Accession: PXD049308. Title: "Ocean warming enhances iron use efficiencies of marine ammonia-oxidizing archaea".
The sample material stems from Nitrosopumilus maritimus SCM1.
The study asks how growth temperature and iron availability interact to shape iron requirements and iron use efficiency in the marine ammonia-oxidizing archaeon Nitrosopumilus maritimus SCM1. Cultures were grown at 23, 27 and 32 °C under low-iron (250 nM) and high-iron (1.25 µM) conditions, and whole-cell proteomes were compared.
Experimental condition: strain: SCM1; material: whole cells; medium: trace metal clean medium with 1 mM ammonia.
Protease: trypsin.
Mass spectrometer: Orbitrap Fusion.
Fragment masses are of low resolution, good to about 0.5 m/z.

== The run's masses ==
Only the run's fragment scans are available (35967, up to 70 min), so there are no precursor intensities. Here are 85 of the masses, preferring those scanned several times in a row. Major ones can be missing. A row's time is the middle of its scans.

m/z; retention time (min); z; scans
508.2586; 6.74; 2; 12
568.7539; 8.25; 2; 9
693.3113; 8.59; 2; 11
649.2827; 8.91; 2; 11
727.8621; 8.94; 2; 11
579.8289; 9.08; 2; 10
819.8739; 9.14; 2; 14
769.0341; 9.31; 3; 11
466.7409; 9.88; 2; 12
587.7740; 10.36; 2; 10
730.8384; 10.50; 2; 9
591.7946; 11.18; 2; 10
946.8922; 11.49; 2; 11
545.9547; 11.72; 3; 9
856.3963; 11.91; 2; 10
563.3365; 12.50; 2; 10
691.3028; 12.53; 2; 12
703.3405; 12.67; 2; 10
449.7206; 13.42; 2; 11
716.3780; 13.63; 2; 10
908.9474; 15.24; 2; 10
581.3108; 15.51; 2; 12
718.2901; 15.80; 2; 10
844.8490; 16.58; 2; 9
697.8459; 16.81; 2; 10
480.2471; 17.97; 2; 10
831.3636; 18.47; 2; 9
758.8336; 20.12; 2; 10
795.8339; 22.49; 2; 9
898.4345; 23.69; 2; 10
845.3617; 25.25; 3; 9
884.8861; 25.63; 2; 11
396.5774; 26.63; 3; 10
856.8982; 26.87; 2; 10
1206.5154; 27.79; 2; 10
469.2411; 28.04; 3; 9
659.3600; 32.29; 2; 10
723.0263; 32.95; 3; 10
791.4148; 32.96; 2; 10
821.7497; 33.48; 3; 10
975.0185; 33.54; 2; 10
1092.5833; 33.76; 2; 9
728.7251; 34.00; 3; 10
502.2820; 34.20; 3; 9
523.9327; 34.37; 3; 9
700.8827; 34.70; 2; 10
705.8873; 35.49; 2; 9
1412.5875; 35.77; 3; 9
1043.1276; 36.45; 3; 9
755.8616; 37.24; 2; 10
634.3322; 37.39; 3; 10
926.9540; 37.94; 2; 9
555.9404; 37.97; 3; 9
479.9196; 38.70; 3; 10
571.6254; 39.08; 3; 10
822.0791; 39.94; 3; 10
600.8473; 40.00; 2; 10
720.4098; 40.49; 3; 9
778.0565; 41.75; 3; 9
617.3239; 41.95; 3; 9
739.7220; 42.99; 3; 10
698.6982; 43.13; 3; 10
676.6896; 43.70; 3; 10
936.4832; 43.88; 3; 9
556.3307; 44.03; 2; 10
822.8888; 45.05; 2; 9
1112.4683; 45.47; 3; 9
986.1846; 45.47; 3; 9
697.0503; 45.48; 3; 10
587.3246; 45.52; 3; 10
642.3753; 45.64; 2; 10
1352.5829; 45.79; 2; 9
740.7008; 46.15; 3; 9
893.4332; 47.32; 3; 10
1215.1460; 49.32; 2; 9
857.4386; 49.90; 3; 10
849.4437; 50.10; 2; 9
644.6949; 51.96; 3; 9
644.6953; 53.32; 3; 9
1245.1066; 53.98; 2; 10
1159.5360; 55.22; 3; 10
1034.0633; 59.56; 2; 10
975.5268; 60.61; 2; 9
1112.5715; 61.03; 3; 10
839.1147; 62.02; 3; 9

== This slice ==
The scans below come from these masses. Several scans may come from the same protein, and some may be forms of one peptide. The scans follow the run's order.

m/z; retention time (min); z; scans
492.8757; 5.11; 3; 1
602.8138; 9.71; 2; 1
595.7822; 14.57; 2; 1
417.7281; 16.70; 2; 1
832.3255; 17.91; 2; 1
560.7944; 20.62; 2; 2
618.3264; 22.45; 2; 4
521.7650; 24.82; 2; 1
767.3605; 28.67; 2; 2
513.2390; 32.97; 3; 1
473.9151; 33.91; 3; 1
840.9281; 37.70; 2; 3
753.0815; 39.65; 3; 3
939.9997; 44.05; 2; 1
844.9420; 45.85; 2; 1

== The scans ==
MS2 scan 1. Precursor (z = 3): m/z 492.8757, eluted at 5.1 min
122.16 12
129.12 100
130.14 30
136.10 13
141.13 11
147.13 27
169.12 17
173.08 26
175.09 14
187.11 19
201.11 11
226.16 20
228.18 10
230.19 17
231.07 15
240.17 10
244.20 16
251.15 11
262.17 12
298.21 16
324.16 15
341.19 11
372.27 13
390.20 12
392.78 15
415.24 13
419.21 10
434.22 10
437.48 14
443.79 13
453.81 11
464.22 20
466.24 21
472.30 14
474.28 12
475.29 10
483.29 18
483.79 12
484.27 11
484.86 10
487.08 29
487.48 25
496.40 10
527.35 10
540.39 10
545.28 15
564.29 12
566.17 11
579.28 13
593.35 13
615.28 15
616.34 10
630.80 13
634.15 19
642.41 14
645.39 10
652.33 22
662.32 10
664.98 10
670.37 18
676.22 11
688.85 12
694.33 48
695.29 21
Top candidate: DHAGTTSIDDSDDK (confidence 99%)
Protein: histidine kinase (Nmar_1076, A9A4J4)
Ion assignments:
129.12,y1-H2O
147.13,y1
244.20,y2-H2O
262.17,y2
324.16,b3
464.22,y4
579.28,y5
670.37,b7
676.22,y6-H2O
694.33,y6
695.29,y6 13C

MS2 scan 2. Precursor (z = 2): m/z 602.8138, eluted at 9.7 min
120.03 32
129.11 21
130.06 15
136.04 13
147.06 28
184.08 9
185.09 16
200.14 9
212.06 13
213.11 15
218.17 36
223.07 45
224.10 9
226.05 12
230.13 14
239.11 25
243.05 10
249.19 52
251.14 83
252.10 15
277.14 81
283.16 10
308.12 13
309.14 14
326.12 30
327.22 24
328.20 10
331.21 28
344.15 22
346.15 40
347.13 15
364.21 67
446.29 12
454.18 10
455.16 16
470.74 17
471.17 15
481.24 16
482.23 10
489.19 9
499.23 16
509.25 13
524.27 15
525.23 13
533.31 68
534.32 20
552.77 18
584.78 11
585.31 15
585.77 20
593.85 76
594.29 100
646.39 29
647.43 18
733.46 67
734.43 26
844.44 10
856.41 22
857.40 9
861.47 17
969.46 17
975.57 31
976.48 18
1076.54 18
Top candidate: QTNQSISDIAK (confidence 99%)
Protein: histidine kinase (Nmar_1076, A9A4J4)
Ion assignments:
129.11,y1-H2O
147.06,y1
200.14,y2-H2O
212.06,b2-H2O
213.11,b2-NH3
218.17,y2
230.13,b2
326.12,b3-H2O
331.21,y3
344.15,b3
446.29,y4
454.18,b4-H2O
455.16,b4-NH3
533.31,y5
534.32,y5 13C
594.29,parent-H2O 2+
646.39,y6
733.46,y7
734.43,y7 13C
844.44,y8-NH3
856.41,b8-H2O
861.47,y8
969.46,b9-H2O
975.57,y9
976.48,y9 13C
1076.54,y10

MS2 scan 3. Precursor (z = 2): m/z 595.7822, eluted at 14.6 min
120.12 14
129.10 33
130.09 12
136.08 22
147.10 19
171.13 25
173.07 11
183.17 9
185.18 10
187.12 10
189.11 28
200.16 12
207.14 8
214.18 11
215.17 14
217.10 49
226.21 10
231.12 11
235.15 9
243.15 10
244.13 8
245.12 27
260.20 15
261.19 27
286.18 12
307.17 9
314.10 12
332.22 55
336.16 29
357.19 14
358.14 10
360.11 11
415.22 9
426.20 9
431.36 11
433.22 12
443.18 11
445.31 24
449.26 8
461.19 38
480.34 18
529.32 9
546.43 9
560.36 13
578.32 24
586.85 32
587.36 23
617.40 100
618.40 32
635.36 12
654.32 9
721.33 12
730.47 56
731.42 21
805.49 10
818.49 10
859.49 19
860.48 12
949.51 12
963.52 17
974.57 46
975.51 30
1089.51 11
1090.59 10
Top candidate: TDDEIGDLANK (confidence 99%)
Protein: histidine kinase (Nmar_1076, A9A4J4)
Ion assignments:
129.10,y1-H2O
147.10,y1
189.11,a2
217.10,b2
243.15,y2-H2O
261.19,y2
314.10,b3-H2O
332.22,y3
433.22,a4
443.18,b4-H2O
445.31,y4
461.19,b4
560.36,y5
586.85,parent-H2O 2+
617.40,y6
618.40,y6 13C
730.47,y7
731.42,y7 13C
859.49,y8
860.48,y8 13C
974.57,y9
975.51,y9 13C
1089.51,y10

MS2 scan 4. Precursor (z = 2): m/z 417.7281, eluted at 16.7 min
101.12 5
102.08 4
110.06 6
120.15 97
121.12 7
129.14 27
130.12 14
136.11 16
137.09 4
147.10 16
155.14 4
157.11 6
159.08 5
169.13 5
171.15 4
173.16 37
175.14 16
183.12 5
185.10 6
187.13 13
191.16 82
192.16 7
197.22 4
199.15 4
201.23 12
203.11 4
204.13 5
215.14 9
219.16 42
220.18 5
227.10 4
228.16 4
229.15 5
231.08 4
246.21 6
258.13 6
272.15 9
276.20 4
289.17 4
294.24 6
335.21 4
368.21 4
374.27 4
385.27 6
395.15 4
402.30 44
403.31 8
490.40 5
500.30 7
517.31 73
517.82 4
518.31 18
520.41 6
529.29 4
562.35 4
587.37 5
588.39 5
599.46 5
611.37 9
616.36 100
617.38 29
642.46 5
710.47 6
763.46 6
Top candidate: AFVDLNR (confidence 99%)
Protein: N-formylglutamate amidohydrolase (Nmar_1003, A9A3G7)
Ion assignments:
120.15,immonium F
157.11,y1-H2O
175.14,y1
191.16,a2
201.23,b2-H2O
219.16,b2
272.15,y2-NH3
289.17,y2
385.27,y3-NH3
402.30,y3
403.31,y3 13C
500.30,y4-NH3
517.31,y4
616.36,y5
617.38,y5 13C
763.46,y6

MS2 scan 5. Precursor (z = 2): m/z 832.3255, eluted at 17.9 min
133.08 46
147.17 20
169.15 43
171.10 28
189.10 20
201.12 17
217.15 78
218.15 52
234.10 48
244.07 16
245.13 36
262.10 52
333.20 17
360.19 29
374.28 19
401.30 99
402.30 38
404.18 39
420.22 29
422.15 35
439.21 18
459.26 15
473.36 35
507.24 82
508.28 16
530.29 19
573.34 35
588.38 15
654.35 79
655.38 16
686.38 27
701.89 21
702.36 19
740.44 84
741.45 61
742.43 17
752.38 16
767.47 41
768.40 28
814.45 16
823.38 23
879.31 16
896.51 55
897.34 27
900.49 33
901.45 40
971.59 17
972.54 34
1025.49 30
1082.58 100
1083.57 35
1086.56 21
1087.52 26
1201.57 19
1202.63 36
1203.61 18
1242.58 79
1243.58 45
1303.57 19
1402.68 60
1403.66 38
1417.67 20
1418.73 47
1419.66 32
Top candidate: C[Carbamidomethyl]TC[Carbamidomethyl]C[Carbamidomethyl]GEELFSSDAK (confidence 99%)
Protein: peptide-methionine (R)-S-oxide reductase (Nmar_0697, A9A4A4)
Ion assignments:
133.08,a1
147.17,y1
201.12,y2-NH3
234.10,a2
244.07,b2-H2O
262.10,b2
333.20,y3
404.18,b3-H2O
420.22,y4
422.15,b3
507.24,y5
508.28,y5 13C
654.35,y6
655.38,y6 13C
701.89,y12 2+
752.38,y13 2+
767.47,y7
823.38,parent-H2O 2+
879.31,b7-H2O
896.51,y8
897.34,b7
1025.49,y9
1082.58,y10
1083.57,y10 13C
1242.58,y11
1243.58,y11 13C
1303.57,a11
1402.68,y12
1403.66,y12 13C

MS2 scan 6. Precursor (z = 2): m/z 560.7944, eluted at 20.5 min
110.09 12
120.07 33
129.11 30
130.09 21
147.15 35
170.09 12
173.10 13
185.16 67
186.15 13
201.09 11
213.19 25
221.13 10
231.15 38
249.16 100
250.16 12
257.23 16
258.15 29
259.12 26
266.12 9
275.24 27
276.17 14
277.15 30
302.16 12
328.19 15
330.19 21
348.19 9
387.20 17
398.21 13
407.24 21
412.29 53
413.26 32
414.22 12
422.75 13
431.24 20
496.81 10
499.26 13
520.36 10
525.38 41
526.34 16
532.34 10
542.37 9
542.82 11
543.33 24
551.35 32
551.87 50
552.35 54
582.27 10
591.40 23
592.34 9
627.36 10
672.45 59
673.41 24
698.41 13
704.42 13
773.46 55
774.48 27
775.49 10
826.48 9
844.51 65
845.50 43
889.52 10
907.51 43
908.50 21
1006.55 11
Top candidate: EFATFLHQK (confidence 99%)
Protein: Orotate phosphoribosyltransferase (pyrE, A9A401)
Ion assignments:
110.09,immonium H
120.07,immonium F
129.11,y1-H2O
147.15,y1
249.16,a2
257.23,y2-H2O
258.15,y2-NH3
275.24,y2
277.15,b2
330.19,b3-H2O
348.19,b3
412.29,y3
422.75,y7 2+
431.24,b4-H2O
525.38,y4
526.34,y4 13C
551.87,parent-H2O 2+
672.45,y5
673.41,y5 13C
773.46,y6
774.48,y6 13C
826.48,y7-H2O
844.51,y7
845.50,y7 13C

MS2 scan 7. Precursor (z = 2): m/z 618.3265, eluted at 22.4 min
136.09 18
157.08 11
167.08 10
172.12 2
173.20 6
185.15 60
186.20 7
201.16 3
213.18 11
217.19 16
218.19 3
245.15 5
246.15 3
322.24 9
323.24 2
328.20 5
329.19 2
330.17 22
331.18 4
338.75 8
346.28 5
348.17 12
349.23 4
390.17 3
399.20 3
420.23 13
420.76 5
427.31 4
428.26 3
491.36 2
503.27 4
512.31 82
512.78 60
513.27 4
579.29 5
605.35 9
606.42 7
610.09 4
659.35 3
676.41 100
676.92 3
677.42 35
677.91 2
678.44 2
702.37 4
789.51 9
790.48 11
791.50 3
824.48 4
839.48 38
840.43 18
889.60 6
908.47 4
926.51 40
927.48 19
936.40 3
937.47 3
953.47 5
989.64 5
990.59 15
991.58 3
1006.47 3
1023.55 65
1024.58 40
Top candidate: LVPSYPQEFR (confidence 99%)
Protein: Orotate phosphoribosyltransferase (pyrE, A9A401)
Ion assignments:
136.09,immonium Y
157.08,y1-H2O
185.15,a2
213.18,b2
322.24,y2
338.75,y5 2+
420.23,y6 2+
512.31,y8 2+
579.29,y4
659.35,y5-NH3
676.41,y5
839.48,y6
840.43,y6 13C
908.47,y7-H2O
926.51,y7
927.48,y7 13C
1006.47,y8-NH3
1023.55,y8
1024.58,y8 13C

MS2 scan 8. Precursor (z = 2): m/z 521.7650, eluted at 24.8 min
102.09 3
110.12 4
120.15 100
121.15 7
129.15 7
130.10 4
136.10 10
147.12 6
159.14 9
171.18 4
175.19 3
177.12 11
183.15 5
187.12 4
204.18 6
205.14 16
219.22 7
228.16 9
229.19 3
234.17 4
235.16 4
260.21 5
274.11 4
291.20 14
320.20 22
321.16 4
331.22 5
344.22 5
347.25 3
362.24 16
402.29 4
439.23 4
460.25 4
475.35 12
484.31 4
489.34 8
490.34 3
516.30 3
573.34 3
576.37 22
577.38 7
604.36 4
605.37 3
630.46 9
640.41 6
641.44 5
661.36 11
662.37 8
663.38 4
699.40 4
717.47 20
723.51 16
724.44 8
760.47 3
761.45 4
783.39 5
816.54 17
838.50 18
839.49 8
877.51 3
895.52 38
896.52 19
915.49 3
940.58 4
Top candidate: FGDFTLASGK (confidence 99%)
Protein: Orotate phosphoribosyltransferase (pyrE, A9A401)
Ion assignments:
129.15,y1-H2O
147.12,y1
177.12,a2
204.18,y2
205.14,b2
274.11,y3-NH3
291.20,y3
320.20,b3
344.22,y4-H2O
362.24,y4
439.23,a4
475.35,y5
576.37,y6
577.38,y6 13C
723.51,y7
838.50,y8
839.49,b8
877.51,y9-H2O
895.52,y9
896.52,b9

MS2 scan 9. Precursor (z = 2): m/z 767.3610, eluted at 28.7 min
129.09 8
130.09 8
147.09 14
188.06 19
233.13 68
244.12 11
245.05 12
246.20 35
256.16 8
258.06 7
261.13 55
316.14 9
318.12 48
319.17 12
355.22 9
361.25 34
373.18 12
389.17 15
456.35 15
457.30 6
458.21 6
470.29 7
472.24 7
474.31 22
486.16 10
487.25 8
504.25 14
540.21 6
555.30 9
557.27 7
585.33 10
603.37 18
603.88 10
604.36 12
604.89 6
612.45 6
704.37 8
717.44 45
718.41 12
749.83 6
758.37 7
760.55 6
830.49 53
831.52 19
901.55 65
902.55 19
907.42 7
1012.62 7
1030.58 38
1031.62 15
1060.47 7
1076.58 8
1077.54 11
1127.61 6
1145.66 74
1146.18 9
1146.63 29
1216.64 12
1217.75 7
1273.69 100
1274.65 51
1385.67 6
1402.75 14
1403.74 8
Top candidate: MEGADEALNELDVK (confidence 99%)
Protein: Orotate phosphoribosyltransferase (pyrE, A9A401)
Ion assignments:
129.09,y1-H2O
147.09,y1
233.13,a2
244.12,b2-NH3
246.20,y2
261.13,b2
318.12,b3
361.25,y3
389.17,b4
456.35,y4-H2O
474.31,y4
486.16,b5-H2O
504.25,b5
585.33,y5-H2O
603.37,y5
704.37,b7
717.44,y6
718.41,y6 13C
758.37,parent-H2O 2+
830.49,y7
831.52,y7 13C
901.55,y8
902.55,y8 13C
1012.62,y9-H2O
1030.58,y9
1031.62,y9 13C
1060.47,b10
1127.61,y10-H2O
1145.66,y10
1216.64,y11
1217.75,y11 13C
1273.69,y12
1274.65,y12 13C
1385.67,y13-NH3
1402.75,y13
1403.74,y13 13C

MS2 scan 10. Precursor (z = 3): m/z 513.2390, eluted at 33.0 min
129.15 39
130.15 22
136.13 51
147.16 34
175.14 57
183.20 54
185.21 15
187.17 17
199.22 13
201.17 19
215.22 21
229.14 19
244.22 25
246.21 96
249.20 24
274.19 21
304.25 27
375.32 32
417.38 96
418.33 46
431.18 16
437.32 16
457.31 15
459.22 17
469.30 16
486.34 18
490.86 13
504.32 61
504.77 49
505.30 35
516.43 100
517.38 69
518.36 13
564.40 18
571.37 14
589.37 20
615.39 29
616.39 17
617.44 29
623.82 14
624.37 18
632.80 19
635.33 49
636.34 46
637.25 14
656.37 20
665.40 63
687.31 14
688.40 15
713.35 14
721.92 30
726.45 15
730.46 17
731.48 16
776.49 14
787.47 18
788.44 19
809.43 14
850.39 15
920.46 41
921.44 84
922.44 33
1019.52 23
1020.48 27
Top candidate: C[Carbamidomethyl]LEFDFHDVEVK (confidence 99%)
Protein: tRNA pseudouridine synthase Pus10 (pus10, A9A215)
Ion assignments:
129.15,y1-H2O
147.16,y1
246.21,y2
274.19,b2
375.32,y3
437.32,y7 2+
457.31,y4-NH3
571.37,y5-H2O
589.37,y5
632.80,y10 2+
665.40,b5
687.31,b11-H2O 2+
726.45,y6

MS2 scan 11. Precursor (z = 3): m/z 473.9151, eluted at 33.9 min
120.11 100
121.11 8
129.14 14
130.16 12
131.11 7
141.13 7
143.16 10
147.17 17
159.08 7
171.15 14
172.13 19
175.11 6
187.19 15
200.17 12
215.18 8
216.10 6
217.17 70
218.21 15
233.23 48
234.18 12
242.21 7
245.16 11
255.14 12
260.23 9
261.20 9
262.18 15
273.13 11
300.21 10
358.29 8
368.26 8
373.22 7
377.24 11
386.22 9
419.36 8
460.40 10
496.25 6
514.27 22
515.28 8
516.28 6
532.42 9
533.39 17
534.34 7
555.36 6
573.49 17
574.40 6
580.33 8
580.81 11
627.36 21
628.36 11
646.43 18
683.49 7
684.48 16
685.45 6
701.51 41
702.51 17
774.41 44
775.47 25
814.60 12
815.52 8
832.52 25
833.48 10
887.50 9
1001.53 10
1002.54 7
Top candidate: FLGTNIFLHDDK (confidence 99%)
Protein: histidine kinase (Nmar_1076, A9A4J4)
Ion assignments:
120.11,immonium F
129.14,y1-H2O
147.17,y1
233.23,a2
245.16,y2-NH3
261.20,b2
262.18,y2
300.21,b3-H2O
368.26,y9 3+
377.24,y3
419.36,b4
496.25,y4-H2O
514.27,y4
533.39,b5
534.34,b5 13C
627.36,y5
628.36,y5 13C
646.43,b6
774.41,y6
887.50,y7
1001.53,y8
1002.54,y8 13C

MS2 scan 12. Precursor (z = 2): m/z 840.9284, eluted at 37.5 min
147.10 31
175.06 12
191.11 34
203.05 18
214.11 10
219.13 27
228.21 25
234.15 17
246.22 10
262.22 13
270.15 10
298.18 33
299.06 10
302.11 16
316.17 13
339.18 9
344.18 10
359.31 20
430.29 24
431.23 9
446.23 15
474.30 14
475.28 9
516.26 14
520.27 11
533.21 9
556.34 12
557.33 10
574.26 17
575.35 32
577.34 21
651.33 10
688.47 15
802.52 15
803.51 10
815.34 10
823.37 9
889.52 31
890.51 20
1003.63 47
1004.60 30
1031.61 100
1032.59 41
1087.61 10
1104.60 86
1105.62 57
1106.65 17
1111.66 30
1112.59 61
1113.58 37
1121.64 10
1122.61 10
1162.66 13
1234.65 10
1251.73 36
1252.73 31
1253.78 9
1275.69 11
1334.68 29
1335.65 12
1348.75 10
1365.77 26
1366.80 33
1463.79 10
Top candidate: DSINFTNSNLTDLVK (confidence 99%)
Protein: histidine kinase (Nmar_1076, A9A4J4)
Ion assignments:
147.10,y1
175.06,a2
203.05,b2
228.21,y2-H2O
246.22,y2
298.18,b3-H2O
316.17,b3
359.31,y3
430.29,b4
431.23,b4 13C
474.30,y4
575.35,y5
577.34,b5
688.47,y6
802.52,y7
889.52,y8
890.51,y8 13C
1003.63,y9
1004.60,y9 13C
1087.61,y10-NH3
1104.60,y10
1105.62,y10 13C
1234.65,y11-NH3
1251.73,y11
1252.73,y11 13C
1348.75,y12-NH3
1365.77,y12

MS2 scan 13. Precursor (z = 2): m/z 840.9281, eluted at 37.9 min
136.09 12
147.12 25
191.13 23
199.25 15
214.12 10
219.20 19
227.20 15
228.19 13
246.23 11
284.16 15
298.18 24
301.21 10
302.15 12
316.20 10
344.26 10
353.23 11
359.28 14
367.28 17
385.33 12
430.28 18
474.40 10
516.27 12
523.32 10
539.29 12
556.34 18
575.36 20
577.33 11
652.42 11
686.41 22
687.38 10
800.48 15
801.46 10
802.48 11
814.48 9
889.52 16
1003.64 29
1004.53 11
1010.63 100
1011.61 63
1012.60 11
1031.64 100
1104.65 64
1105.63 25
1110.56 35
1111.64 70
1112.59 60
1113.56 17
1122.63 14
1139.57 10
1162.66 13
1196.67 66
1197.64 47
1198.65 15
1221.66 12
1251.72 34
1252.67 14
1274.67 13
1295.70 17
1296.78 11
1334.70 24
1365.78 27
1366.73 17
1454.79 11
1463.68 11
Same precursor as scan 12 and at about the same time. Recurring here: scan 12's y4, y5, y7, y8, y9, y10, y11 and y12.
Top candidate: DSINFTNSNLTDLVK (confidence 99%)
Protein: histidine kinase (Nmar_1076, A9A4J4)
Ion assignments:
147.12,y1
246.23,y2
298.18,b3-H2O
316.20,b3
359.28,y3
430.28,b4
474.40,y4
575.36,y5
577.33,b5
802.48,y7
889.52,y8
1003.64,y9
1004.53,y9 13C
1104.65,y10
1105.63,y10 13C
1251.72,y11
1252.67,y11 13C
1365.78,y12
1366.73,y12 13C

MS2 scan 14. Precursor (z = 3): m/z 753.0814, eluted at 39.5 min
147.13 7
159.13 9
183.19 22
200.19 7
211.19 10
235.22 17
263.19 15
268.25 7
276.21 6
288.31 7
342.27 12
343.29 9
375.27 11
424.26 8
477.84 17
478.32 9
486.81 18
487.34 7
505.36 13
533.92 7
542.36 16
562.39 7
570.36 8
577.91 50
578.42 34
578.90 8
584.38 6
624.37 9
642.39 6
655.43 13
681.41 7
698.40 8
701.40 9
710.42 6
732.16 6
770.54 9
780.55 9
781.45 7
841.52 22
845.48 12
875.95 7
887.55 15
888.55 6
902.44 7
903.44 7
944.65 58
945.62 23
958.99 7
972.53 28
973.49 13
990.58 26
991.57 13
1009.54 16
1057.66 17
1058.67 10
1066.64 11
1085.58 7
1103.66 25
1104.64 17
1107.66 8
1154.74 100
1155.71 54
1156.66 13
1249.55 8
Top candidate: VYAKPDQTSLPLGWNLVVEK (confidence 99%)
Protein: histidine kinase (Nmar_1076, A9A4J4)
Ion assignments:
147.13,y1
159.13,immonium W
235.22,a2
263.19,b2
276.21,y2
375.27,y3
542.36,b5-NH3
570.36,y5-NH3
577.91,y10 2+
701.40,y6
887.55,y7
888.55,y7 13C
944.65,y8
945.62,y8 13C
972.53,b9-H2O
990.58,b9
1057.66,y9
1058.67,y9 13C
1085.58,b10-H2O
1103.66,b10
1104.64,b10 13C
1154.74,y10
1155.71,y10 13C

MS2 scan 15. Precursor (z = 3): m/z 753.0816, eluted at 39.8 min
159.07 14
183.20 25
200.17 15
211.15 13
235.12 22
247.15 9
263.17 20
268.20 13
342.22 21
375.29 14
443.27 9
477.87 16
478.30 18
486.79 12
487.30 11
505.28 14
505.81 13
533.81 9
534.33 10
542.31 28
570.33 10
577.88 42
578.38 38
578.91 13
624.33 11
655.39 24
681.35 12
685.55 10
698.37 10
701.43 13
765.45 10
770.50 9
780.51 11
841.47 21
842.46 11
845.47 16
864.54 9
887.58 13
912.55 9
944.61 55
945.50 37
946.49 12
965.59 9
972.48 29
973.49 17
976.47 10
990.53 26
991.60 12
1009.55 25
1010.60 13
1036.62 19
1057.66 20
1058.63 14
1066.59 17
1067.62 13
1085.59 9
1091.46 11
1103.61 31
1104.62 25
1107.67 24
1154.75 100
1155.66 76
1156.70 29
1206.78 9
Same precursor as scan 14 and at about the same time. Shared peaks include that scan's b10, y3, y6, y7, y8, y9, y10 and y10 2+.
Top candidate: VYAKPDQTSLPLGWNLVVEK (confidence 90%)
Protein: histidine kinase (Nmar_1076, A9A4J4)
Ion assignments:
159.07,immonium W
235.12,a2
263.17,b2
375.29,y3
542.31,b5-NH3
577.88,y10 2+
701.43,y6
887.58,y7
944.61,y8
945.50,y8 13C
972.48,b9-H2O
990.53,b9
1057.66,y9
1058.63,y9 13C
1085.59,b10-H2O
1103.61,b10
1104.62,b10 13C
1154.75,y10
1155.66,y10 13C

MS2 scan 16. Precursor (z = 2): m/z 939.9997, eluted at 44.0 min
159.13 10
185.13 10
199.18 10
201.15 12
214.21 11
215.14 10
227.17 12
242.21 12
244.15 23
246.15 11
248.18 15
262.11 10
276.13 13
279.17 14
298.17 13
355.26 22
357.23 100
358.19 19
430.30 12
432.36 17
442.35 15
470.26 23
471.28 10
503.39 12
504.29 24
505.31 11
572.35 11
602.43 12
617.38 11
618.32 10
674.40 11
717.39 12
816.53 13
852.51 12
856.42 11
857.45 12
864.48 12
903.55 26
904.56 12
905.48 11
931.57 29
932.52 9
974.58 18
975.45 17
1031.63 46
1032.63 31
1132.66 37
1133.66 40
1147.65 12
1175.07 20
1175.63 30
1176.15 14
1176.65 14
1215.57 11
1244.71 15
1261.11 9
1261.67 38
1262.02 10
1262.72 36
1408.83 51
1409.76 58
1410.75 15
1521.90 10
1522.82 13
Top candidate: IDQIFETGASVDVAAITK picked at isotope +1 (confidence 90%)
Protein: Large ribosomal subunit protein uL3 (rpl3, A9A5J4)
Ion assignments:
201.15,a2
248.18,y2
357.23,b3
358.19,b3 13C
432.36,y4
442.35,a4
470.26,b4
471.28,b4 13C
503.39,y5
602.43,y6
617.38,b5
717.39,y7
816.53,y8
903.55,y9
974.58,y10
1031.63,y11
1032.63,y11 13C
1132.66,y12
1133.66,a11
1244.71,y13-NH3
1261.67,y13
1408.83,y14
1521.90,y15

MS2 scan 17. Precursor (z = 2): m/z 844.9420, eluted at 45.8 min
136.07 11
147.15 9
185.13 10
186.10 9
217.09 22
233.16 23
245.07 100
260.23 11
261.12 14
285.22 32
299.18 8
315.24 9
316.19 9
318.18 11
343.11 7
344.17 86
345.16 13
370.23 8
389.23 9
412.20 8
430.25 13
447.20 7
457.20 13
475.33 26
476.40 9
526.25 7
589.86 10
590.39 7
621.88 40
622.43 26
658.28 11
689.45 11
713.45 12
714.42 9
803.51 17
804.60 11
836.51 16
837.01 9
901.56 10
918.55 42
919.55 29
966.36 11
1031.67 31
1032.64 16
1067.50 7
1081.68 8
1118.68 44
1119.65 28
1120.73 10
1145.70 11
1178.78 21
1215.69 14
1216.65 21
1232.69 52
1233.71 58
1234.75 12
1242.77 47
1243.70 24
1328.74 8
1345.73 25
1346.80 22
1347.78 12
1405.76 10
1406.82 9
Top candidate: DEVLNSIDNTLSQLK (confidence 99%)
Protein: histidine kinase (Nmar_1076, A9A4J4)
Ion assignments:
147.15,y1
217.09,a2
245.07,b2
260.23,y2
316.19,a3
344.17,b3
370.23,y3-H2O
457.20,b4
475.33,y4
476.40,y4 13C
658.28,b6
689.45,y6
803.51,y7
918.55,y8
919.55,y8 13C
1031.67,y9
1032.64,y9 13C
1118.68,y10
1119.65,y10 13C
1215.69,y11-NH3
1232.69,y11
1328.74,y12-NH3
1345.73,y12
1346.80,y12 13C

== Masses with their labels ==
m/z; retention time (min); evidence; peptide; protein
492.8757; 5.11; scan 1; DHAGTTSIDDSDDK; histidine kinase (A9A4J4)
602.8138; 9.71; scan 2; QTNQSISDIAK; histidine kinase (A9A4J4)
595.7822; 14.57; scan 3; TDDEIGDLANK; histidine kinase (A9A4J4)
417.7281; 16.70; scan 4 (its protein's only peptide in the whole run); AFVDLNR; N-formylglutamate amidohydrolase (A9A3G7) (rests on one peptide)
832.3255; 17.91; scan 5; C[Carbamidomethyl]TC[Carbamidomethyl]C[Carbamidomethyl]GEELFSSDAK; peptide-methionine (R)-S-oxide reductase (A9A4A4)
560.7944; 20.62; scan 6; EFATFLHQK; pyrE
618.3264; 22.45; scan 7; LVPSYPQEFR; pyrE
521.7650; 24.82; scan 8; FGDFTLASGK; pyrE
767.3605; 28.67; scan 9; MEGADEALNELDVK; pyrE
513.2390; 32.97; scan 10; C[Carbamidomethyl]LEFDFHDVEVK; pus10
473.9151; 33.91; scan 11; FLGTNIFLHDDK; histidine kinase (A9A4J4)
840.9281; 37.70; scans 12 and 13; DSINFTNSNLTDLVK; histidine kinase (A9A4J4)
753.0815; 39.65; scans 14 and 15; VYAKPDQTSLPLGWNLVVEK; histidine kinase (A9A4J4)
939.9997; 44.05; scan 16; IDQIFETGASVDVAAITK picked at isotope +1; rpl3
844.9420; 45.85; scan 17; DEVLNSIDNTLSQLK; histidine kinase (A9A4J4)

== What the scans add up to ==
- Scans 1, 2, 3, 11, 12, 13, 14, 15 and 17: 7 peptides of histidine kinase (Nmar_1076, A9A4J4). These scans cover residues 232-243, 287-306, 371-381, 387-401, 431-441, 454-468 and 605-618 of its 630 residues.
- Scans 6, 7, 8 and 9: 4 peptides of Orotate phosphoribosyltransferase (pyrE, A9A401). These scans cover residues 6-14, 19-28, 38-47 and 154-167 of its 201 residues.